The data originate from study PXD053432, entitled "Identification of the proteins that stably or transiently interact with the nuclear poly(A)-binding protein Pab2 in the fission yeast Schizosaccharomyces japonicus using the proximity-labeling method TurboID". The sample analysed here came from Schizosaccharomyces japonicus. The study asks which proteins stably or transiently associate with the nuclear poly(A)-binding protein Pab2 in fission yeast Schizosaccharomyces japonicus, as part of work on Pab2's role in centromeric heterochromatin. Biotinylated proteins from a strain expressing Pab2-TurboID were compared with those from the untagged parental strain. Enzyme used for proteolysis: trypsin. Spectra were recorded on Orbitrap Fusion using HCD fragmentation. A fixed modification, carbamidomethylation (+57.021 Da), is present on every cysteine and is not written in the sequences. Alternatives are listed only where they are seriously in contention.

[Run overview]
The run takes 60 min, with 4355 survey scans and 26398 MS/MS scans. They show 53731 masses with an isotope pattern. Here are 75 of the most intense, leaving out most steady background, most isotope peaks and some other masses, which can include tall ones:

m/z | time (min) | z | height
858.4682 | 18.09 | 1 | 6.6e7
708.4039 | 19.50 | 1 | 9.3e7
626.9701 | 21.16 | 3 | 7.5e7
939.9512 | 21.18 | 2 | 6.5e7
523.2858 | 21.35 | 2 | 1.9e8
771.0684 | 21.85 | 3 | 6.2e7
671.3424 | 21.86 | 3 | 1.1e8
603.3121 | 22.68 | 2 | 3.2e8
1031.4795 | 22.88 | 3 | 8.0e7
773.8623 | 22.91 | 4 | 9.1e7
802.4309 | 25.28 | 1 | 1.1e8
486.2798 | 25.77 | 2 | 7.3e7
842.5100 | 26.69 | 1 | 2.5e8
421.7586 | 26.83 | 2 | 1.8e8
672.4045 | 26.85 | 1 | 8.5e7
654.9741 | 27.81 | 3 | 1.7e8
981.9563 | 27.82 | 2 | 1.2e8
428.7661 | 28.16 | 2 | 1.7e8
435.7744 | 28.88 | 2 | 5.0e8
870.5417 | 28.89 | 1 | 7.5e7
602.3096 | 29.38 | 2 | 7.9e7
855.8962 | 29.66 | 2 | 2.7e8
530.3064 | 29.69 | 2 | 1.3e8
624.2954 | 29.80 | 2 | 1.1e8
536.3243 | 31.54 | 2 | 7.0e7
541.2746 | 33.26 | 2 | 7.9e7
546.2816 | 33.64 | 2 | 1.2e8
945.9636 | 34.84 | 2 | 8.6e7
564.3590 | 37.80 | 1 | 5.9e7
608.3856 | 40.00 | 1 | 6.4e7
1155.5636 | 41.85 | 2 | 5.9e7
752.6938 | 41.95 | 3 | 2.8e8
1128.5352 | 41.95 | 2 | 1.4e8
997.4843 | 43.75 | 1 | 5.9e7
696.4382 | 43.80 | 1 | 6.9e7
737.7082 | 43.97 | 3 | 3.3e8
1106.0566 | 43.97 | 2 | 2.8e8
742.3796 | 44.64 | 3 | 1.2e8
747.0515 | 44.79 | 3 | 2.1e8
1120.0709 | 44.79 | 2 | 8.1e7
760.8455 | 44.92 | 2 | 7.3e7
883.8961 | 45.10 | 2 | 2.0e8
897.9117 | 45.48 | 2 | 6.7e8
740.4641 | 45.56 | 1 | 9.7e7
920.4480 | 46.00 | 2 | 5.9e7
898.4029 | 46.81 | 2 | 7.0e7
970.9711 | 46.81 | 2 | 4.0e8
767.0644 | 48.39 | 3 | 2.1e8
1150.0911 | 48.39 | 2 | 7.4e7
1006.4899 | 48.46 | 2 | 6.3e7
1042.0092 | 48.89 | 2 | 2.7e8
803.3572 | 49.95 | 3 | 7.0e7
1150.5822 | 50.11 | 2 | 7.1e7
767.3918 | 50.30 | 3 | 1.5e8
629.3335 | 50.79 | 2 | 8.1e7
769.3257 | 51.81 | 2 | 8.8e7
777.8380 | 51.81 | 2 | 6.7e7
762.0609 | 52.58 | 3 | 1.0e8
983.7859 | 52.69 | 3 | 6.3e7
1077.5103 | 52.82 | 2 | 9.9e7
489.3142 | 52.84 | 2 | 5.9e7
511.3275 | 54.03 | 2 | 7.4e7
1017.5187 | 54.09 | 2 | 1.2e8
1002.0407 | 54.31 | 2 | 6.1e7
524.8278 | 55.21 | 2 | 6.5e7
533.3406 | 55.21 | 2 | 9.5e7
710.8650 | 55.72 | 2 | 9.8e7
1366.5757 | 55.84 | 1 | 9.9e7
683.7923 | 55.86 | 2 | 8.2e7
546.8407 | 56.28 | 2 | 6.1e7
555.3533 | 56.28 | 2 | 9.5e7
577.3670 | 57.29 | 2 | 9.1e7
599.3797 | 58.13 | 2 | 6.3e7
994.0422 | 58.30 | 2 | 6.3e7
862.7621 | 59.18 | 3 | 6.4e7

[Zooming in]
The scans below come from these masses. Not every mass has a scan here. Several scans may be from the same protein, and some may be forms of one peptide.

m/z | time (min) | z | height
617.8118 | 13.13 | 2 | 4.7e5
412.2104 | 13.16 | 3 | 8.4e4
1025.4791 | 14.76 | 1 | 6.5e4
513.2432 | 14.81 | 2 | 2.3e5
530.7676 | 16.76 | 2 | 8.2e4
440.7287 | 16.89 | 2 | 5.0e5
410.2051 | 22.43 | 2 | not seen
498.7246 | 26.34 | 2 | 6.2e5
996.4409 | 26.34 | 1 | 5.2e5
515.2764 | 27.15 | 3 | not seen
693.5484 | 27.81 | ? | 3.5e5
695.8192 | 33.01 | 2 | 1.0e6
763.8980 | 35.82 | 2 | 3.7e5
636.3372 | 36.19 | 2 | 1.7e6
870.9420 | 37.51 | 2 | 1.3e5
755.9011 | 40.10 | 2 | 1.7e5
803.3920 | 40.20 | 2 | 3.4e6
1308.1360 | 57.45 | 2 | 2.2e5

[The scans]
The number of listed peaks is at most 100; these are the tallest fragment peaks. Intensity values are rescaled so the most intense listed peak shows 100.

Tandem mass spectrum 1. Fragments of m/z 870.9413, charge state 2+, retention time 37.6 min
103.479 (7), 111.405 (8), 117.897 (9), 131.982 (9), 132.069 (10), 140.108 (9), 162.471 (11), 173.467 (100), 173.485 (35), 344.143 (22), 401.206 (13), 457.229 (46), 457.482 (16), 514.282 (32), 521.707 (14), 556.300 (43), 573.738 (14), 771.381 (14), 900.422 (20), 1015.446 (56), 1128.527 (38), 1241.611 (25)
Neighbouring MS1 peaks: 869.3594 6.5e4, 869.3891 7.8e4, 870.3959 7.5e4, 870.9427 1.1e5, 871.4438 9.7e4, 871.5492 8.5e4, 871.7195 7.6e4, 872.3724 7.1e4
Explained peaks: y4 514.28 | y6 +EQ 771.38 | y7 +E 900.42 | y8 +D 1015.45 | y9 +L 1128.53 | y10 +L 1241.61 | int TGEL 401.21
Putative peptide: VTGELLLDEEQNPQR (90%)
Source protein: Nuclear transport factor 2 (nxt2, B6K2F6)

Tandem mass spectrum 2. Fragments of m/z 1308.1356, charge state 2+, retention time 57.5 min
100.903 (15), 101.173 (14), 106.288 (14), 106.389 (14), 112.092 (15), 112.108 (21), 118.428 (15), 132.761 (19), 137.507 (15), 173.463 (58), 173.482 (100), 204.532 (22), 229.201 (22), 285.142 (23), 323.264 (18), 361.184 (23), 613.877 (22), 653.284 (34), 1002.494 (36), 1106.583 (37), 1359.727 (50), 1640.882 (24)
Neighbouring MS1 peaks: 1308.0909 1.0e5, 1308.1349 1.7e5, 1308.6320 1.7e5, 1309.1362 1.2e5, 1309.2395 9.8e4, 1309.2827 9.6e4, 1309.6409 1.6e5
Explained peaks: y3 +GER 361.18 | y5 +YE 653.28 | y9 1106.58 | y12 +PGV 1359.73
Putative peptide: SEIFSTYADNQPGVLIQVYEGER (60%)
Source protein: Heat shock protein S (SJAG_01186, B6JZZ7), if the peptide is right

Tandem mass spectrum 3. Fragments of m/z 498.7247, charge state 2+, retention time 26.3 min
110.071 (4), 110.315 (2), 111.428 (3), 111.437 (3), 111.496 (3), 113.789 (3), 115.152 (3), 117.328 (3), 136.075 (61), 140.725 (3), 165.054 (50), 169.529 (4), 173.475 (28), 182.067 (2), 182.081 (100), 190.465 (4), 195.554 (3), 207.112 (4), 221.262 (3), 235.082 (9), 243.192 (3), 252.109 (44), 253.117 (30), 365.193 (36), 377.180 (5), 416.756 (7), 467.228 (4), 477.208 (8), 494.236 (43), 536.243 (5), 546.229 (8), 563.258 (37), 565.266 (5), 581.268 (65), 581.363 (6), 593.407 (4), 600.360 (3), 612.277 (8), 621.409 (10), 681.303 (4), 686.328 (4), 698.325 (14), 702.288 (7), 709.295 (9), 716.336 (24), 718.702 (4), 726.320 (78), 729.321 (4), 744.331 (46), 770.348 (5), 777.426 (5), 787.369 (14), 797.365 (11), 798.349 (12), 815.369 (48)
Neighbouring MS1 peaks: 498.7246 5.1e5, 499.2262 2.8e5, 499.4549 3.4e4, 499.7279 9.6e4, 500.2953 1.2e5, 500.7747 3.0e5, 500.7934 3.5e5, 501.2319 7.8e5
Explained peaks: y1 +Y 182.08 | y2 +A 253.12 | b2 +NH 252.11 | b3 +L 365.19 | b4 +E 494.24 | b5 +S 581.27 | b6 +Y 744.33 | b7 +A 815.37 | b2-17 235.08 | b4-17 477.21 | b5-18 563.26 | b6-18 726.32 | b7-18 797.37 | b7-17 798.35 | a6 716.34 | a7 787.37 | int HLES 467.23 | imm. H 110.07 | imm. Y 136.08
Putative peptide: NHLESYAY (99%)
Source protein: Heat shock protein S (SJAG_01186, B6JZZ7)

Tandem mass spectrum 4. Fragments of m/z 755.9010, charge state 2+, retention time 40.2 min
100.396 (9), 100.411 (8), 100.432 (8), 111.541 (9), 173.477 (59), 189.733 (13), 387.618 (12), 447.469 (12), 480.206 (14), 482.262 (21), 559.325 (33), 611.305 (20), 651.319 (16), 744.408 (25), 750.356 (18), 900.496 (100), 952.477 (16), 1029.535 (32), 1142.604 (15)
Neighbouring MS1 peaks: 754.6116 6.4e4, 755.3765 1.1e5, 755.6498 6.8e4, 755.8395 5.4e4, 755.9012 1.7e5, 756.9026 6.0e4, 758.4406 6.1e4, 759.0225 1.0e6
Explained peaks: y5 559.33 | y7 +AN 744.41 | y9 +GV 900.50 | y10 +E 1029.54 | y11 +L 1142.60 | b4 482.26 | b5 +E 611.31 | b9 952.48 | b7-17 750.36
Putative peptide: (-17.03)-QKELEGVANPIMAK (90%)
Source protein: Heat shock protein S (SJAG_01186, B6JZZ7)

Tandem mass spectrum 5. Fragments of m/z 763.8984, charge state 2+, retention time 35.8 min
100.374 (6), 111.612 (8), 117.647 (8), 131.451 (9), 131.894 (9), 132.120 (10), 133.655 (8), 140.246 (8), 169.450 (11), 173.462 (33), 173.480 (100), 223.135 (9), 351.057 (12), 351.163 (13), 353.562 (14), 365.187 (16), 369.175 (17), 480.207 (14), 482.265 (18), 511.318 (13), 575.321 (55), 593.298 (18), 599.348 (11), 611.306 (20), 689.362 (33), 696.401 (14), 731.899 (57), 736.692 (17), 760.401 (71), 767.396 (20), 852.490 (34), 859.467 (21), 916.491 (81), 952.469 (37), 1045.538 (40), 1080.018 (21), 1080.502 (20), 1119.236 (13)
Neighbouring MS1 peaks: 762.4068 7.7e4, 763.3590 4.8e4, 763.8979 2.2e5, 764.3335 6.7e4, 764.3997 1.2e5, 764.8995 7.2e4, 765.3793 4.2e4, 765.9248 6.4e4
Compared with scan 4, the neutral mass is about 15.99 Da heavier. Shared peaks include scan 4's b4, b5 and b9. Moved by the same mass: scan 4's y5 to 575.32, y7 to 760.40, y9 to 916.49, y10 to 1045.54.
Explained peaks: y3 +M(+15.99)AK 365.19 | y5 +PI 575.32 | y6 +N 689.36 | y7 +A 760.40 | y8 +V 859.47 | y9 +G 916.49 | y10 +E 1045.54 | b3 +(-17.03)-QKE 369.18 | b4 +L 482.27 | b5 +E 611.31 | b7 +GV 767.40 | b9 +AN 952.47 | y7-64 696.40 | y9-64 852.49 | b3-18 351.16 | b5-18 593.30 | p-64^2+ 731.90
Putative peptide: (-17.03)-QKELEGVANPIM(+15.99)AK (99%)
Source protein: Heat shock protein S (SJAG_01186, B6JZZ7)

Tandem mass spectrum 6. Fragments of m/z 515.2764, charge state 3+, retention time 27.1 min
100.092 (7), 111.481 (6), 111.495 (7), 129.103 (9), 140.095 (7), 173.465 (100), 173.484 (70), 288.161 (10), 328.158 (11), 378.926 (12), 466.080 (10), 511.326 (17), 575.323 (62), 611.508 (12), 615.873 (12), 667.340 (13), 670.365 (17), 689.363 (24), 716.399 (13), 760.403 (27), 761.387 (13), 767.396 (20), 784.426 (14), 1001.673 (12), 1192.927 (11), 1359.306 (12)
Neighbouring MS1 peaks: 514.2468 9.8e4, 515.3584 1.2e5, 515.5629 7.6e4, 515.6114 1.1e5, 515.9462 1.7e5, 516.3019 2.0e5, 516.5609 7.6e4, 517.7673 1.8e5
Against scan 5, this peptide measures about 17.03 Da heavier. Shared peaks include scan 5's y5, y6 and y7. Moved by the same mass: scan 5's b7 to 784.43.
Explained peaks: y5 575.32 | y5^2+ 288.16 | y6 +N 689.36 | y7 +A 760.40 | b7 784.43 | y1-18 129.10 | y5-64 511.33 | b6-18 667.34 | b7-17 767.40
Putative peptide: QKELEGVANPIM(+15.99)AK (60%)
Source protein: Heat shock protein S (SJAG_01186, B6JZZ7), if the peptide is right

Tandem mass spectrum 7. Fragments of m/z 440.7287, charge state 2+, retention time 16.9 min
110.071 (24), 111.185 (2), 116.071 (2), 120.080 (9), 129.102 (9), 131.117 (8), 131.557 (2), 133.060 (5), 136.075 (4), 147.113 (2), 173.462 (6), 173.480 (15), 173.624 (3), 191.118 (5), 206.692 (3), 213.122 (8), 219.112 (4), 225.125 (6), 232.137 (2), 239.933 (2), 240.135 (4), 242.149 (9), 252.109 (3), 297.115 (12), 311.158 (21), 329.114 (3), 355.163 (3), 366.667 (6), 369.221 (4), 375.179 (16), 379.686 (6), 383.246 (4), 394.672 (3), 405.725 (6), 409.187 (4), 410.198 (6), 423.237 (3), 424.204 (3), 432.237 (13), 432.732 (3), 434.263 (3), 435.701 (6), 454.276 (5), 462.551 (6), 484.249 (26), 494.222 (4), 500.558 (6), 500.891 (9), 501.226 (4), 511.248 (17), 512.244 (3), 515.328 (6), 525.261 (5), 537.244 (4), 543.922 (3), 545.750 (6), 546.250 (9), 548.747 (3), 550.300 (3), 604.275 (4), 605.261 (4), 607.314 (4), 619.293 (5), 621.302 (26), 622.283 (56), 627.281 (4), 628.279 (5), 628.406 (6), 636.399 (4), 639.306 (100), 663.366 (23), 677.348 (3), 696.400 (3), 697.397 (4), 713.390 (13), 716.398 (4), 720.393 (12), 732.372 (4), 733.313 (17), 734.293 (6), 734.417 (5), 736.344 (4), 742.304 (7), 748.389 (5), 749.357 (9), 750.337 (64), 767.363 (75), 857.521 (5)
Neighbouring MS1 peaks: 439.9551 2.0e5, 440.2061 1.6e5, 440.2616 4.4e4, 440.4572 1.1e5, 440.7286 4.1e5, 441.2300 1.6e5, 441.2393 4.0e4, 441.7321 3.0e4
Explained peaks: nothing assigned
Putative peptide: no reliable match

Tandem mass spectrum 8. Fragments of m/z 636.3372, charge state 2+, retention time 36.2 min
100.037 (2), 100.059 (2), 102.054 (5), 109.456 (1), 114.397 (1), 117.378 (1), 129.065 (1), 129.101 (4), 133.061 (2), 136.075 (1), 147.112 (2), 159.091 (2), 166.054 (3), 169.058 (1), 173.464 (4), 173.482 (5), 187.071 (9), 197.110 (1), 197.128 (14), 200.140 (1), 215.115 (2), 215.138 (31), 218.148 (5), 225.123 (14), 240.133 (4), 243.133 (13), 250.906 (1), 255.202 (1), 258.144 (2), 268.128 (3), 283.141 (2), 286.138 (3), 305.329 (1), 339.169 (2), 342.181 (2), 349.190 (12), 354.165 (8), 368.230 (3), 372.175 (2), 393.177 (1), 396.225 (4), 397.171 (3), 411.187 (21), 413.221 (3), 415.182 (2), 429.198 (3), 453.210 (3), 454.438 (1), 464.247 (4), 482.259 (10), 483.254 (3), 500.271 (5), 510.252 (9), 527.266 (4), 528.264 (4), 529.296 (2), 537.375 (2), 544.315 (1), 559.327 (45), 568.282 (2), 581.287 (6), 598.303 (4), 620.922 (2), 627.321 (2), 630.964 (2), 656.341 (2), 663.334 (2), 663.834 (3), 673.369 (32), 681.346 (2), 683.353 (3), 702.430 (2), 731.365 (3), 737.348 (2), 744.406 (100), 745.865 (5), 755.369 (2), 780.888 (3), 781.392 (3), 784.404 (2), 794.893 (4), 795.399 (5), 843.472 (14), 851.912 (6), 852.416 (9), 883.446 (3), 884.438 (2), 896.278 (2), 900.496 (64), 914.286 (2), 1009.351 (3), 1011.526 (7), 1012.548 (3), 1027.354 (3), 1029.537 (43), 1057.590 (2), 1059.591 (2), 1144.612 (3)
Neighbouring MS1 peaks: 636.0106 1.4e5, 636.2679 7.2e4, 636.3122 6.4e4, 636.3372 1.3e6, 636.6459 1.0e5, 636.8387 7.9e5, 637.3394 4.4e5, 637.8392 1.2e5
Compared with scan 4, the neutral mass is about 239.13 Da lighter. The peaks in common include scan 4's y5, y7, y9 and y10. Moved by the same mass: that scan's b4 to 243.13 (b2 here), b5 to 372.18 (b3 here).
Explained peaks: y1 +K 147.11 | y2 +A 218.15 | y3 +M 349.19 | y5 +PI 559.33 | y6 +N 673.37 | y7 +A 744.41 | y8 +V 843.47 | y9 +G 900.50 | y10 +E 1029.54 | b2 +EL 243.13 | b3 +E 372.18 | b4 +G 429.20 | b5 +V 528.26 | y1-18 129.10 | y2-18 200.14 | y6-17 656.34 | y10-18 1011.53 | b2-18 225.12 | b3-18 354.17 | b4-18 411.19 | b5-18 510.25 | b6-18 581.29 | a1 102.05 | a2 215.14 | a5 500.27 | int EG-18 169.06 | int EG 187.07 | int EGV-18 268.13 | int ANP 283.14 | int EGV 286.14 | int PIM 342.18 | int ANPI 396.23 | int PIMA 413.22
Putative peptide: ELEGVANPIMAK (99%)
Source protein: Heat shock protein S (SJAG_01186, B6JZZ7)

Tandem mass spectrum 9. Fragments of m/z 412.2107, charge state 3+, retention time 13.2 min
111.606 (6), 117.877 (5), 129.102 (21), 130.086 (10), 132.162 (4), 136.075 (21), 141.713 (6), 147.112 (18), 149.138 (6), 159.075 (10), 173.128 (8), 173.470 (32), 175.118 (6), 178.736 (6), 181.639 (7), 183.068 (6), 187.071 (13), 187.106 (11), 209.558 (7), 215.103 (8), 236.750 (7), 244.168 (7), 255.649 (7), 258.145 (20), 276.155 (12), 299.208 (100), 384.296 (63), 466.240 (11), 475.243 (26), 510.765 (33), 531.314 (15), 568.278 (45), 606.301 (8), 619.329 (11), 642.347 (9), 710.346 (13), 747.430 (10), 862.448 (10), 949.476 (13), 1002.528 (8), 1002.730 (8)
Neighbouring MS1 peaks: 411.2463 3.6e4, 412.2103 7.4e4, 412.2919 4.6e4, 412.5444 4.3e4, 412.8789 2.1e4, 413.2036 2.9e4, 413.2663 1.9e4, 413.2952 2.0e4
Explained peaks: y1 +K 147.11 | y2 +E 276.16 | y5 +ETI 619.33 | y6 +K 747.43 | y7 +D 862.45 | y8 +S 949.48 | y8^2+ 475.24 | y9^2+ +A 510.77 | y10^2+ +D 568.28 | b2 +VD 215.10 | y1-18 129.10 | y1-17 130.09 | y8-18^2+ 466.24 | y9-18 1002.53 | a2 187.11 | a3 258.15
Putative peptide: VDASDKETIEK (99%)
Source protein: Heat shock protein S (SJAG_01186, B6JZZ7)

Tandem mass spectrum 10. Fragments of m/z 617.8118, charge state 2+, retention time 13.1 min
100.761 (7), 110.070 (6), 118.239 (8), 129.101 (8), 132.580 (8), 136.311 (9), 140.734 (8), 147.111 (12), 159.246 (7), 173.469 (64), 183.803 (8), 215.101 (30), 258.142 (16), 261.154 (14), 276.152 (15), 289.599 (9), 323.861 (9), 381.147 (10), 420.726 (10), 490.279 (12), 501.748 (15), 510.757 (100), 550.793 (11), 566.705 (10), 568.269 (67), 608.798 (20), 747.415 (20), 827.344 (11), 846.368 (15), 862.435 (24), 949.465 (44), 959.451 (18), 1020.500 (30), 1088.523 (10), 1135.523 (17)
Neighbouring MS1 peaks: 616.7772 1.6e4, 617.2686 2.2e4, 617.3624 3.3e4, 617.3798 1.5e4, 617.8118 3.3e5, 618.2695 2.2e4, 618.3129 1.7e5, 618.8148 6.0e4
Same neutral mass as scan 9, at another charge and at about the same time. The peaks in common include scan 9's b2, y1, y2, y6, y7, y8, y9^2+ and y10^2+.
Explained peaks: y1 +K 147.11 | y2 +E 276.15 | y4 +TI 490.28 | y6 +KE 747.42 | y7 +D 862.44 | y8 +S 949.47 | y9 +A 1020.50 | y9^2+ 510.76 | y10 +D 1135.52 | y10^2+ 568.27 | b2 +VD 215.10 | b8 846.37 | b9 +I 959.45 | y1-18 129.10 | y9-18^2+ 501.75 | a3 258.14 | p-18^2+ 608.80
Putative peptide: VDASDKETIEK (99%)
Source protein: Heat shock protein S (SJAG_01186, B6JZZ7)

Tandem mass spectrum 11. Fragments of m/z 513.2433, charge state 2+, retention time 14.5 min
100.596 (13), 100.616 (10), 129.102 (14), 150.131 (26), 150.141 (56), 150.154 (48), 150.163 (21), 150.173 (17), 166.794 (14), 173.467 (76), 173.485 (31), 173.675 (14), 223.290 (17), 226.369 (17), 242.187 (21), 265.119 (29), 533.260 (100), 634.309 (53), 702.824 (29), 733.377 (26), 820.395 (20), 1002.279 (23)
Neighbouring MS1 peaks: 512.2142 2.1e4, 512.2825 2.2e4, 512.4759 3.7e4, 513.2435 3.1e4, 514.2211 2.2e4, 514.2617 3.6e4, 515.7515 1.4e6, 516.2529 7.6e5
Explained peaks: y5 533.26 | y6 +T 634.31 | y7 +V 733.38 | y1-18 129.10 | a2 265.12
Putative peptide: EYVTPDSSK (90%)
Source protein: Hsp9-like protein (hsp9, B6JV23)

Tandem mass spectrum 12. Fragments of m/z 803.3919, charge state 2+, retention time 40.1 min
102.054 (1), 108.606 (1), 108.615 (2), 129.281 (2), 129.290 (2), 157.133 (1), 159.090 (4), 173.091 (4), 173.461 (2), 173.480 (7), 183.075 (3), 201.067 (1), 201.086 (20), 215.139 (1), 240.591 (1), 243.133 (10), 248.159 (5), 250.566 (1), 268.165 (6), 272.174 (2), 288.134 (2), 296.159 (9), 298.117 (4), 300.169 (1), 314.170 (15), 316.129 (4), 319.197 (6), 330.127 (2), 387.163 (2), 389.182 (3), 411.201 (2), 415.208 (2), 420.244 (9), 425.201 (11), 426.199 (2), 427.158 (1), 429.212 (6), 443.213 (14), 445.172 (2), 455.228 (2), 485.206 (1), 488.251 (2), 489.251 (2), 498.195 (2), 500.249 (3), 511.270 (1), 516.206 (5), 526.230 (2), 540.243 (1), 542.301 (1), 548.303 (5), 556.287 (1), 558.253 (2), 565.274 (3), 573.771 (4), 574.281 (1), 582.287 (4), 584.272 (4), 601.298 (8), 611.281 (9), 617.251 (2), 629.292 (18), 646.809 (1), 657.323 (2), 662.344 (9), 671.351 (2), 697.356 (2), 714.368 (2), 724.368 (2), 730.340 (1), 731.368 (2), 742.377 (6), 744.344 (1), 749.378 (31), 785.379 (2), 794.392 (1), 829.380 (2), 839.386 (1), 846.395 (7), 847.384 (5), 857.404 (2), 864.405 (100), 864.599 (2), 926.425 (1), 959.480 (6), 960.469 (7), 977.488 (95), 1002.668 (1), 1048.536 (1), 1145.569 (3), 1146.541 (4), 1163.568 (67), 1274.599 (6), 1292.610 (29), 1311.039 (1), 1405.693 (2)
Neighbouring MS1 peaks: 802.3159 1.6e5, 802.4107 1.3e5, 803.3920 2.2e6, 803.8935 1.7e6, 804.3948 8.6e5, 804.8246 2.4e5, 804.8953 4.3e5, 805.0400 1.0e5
Explained peaks: y2 +TK 248.16 | y3 +A 319.20 | y4 +T 420.24 | y5 +Q 548.30 | y6 +N 662.34 | y7 +S 749.38 | y8 +D 864.41 | y9 +L 977.49 | y9^2+ 489.25 | y10 +W 1163.57 | y10^2+ 582.29 | y11 +E 1292.61 | y11^2+ 646.81 | y12 +I 1405.69 | b2 +EA 201.09 | b3 +I 314.17 | b4 +E 443.21 | b5 +W 629.29 | b6 +L 742.38 | b7 +D 857.40 | y7-18 731.37 | y8-18 846.40 | y8-17 847.38 | y9-18 959.48 | y9-17 960.47 | y10-17 1146.54 | y10-17^2+ 573.77 | y11-18 1274.60 | b2-18 183.08 | b3-18 296.16 | b4-18 425.20 | b5-18 611.28 | b6-18 724.37 | b7-18 839.39 | b8-18 926.43 | a1 102.05 | a2 173.09 | a5 601.30 | p-18^2+ 794.39 | int IE-28 215.14 | int IE 243.13 | int WL-28 272.17 | int EW-28 288.13 | int EW-18 298.12 | int WL 300.17 | int EW 316.13 | int IEW-18 411.20 | int IEW 429.21 | int AIEW 500.25 | imm. W 159.09
Putative peptide: EAIEWLDSNQTATK (99%)
Source protein: Heat shock protein S (SJAG_01186, B6JZZ7)

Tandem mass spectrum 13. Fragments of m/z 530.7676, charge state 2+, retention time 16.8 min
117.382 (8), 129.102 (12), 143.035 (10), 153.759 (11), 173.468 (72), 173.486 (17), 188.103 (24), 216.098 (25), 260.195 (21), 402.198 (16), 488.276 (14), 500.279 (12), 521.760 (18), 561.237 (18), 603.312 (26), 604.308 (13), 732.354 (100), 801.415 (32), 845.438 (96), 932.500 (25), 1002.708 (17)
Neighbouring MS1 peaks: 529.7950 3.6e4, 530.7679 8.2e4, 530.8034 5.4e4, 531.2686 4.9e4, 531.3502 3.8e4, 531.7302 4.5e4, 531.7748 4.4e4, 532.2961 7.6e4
Explained peaks: y2 +IK 260.20 | y4 +NN 488.28 | y5 +D 603.31 | y6 +E 732.35 | y7 +L 845.44 | b2 +NT 216.10 | y1-18 129.10 | a2 188.10 | p-18^2+ 521.76
Putative peptide: NTLEDNNIK (99%)
Source protein: Heat shock protein S (SJAG_01186, B6JZZ7)

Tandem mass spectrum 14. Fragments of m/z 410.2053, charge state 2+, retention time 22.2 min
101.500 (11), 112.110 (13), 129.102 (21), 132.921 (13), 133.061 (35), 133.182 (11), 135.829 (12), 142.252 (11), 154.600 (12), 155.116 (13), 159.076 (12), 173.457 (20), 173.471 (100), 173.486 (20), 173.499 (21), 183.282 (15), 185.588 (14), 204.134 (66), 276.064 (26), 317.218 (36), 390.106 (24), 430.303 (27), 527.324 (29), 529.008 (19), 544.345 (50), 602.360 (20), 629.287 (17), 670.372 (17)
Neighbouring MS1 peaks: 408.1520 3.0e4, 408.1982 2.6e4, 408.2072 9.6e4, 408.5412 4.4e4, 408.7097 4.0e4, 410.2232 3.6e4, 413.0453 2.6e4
Explained peaks: y2 +GK 204.13 | y3 +L 317.22 | y4 +L 430.30 | y5 +N 544.35 | b2 +DC 276.06 | b3 +N 390.11 | y1-18 129.10
Putative peptide: DCNLLGK (98%)
Source protein: Heat shock protein S (SJAG_01186, B6JZZ7)

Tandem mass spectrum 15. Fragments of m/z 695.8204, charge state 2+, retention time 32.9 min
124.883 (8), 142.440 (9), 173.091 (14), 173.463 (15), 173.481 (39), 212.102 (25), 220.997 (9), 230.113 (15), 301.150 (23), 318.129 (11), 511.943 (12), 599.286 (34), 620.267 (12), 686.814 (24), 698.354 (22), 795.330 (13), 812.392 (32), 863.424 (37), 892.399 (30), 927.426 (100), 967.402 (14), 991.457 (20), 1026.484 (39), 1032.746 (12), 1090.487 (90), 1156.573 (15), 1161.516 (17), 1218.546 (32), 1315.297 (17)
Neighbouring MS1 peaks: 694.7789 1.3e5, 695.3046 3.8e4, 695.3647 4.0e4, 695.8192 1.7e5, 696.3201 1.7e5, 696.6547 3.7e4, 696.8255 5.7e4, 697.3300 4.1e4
Explained peaks: y5 599.29 | y6 +V 698.35 | y7 +N 812.39 | y8 +D 927.43 | y9 +Y 1090.49 | y10 +A 1161.52 | y11 +G 1218.55 | b2 +AT 173.09 | b3 +G 230.11 | b4 +A 301.15 | y8-64 863.42 | y9-64 1026.48 | b3-18 212.10 | p-18^2+ 686.81
Putative peptide: ATGAYDNVM(+15.99)SAFK (99%)
Source protein: Hsp9-like protein (hsp9, B6JV23)

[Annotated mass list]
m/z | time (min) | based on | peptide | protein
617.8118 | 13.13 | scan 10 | VDASDKETIEK | Heat shock protein S (B6JZZ7)
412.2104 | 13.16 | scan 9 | VDASDKETIEK | Heat shock protein S (B6JZZ7)
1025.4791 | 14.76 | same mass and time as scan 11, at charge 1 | EYVTPDSSK | hsp9
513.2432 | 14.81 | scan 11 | EYVTPDSSK | hsp9
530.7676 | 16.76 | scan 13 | NTLEDNNIK | Heat shock protein S (B6JZZ7)
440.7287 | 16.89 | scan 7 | no label | -
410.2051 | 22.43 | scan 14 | DCNLLGK | Heat shock protein S (B6JZZ7)
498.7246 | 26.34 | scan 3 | NHLESYAY | Heat shock protein S (B6JZZ7)
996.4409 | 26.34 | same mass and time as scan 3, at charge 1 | NHLESYAY | Heat shock protein S (B6JZZ7)
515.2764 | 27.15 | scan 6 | QKELEGVANPIM(+15.99)AK (uncertain) | Heat shock protein S (B6JZZ7), if the peptide is right
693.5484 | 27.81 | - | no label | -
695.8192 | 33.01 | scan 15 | ATGAYDNVM(+15.99)SAFK | hsp9
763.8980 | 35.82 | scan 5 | (-17.03)-QKELEGVANPIM(+15.99)AK | Heat shock protein S (B6JZZ7)
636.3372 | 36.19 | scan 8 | ELEGVANPIMAK | Heat shock protein S (B6JZZ7)
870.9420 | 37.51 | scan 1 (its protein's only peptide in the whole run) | VTGELLLDEEQNPQR | nxt2 (rests on one peptide)
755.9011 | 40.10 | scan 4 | (-17.03)-QKELEGVANPIMAK | Heat shock protein S (B6JZZ7)
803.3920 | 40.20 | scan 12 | EAIEWLDSNQTATK | Heat shock protein S (B6JZZ7)
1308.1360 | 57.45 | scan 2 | SEIFSTYADNQPGVLIQVYEGER (uncertain) | Heat shock protein S (B6JZZ7), if the peptide is right

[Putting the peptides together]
- Scans 3, 4, 5, 8, 9, 10, 12, 13 and 14: 7 peptides of Heat shock protein S (SJAG_01186, B6JZZ7). These scans cover residues 450-456, 538-545, 549-557, 560-570, 574-587 and 594-607 of its 643 residues. Scans 2 and 6 may belong here too.
- Scans 11 and 15: 2 peptides of Hsp9-like protein (hsp9, B6JV23). These scans cover residues 15-23 and 33-45 of its 73 residues.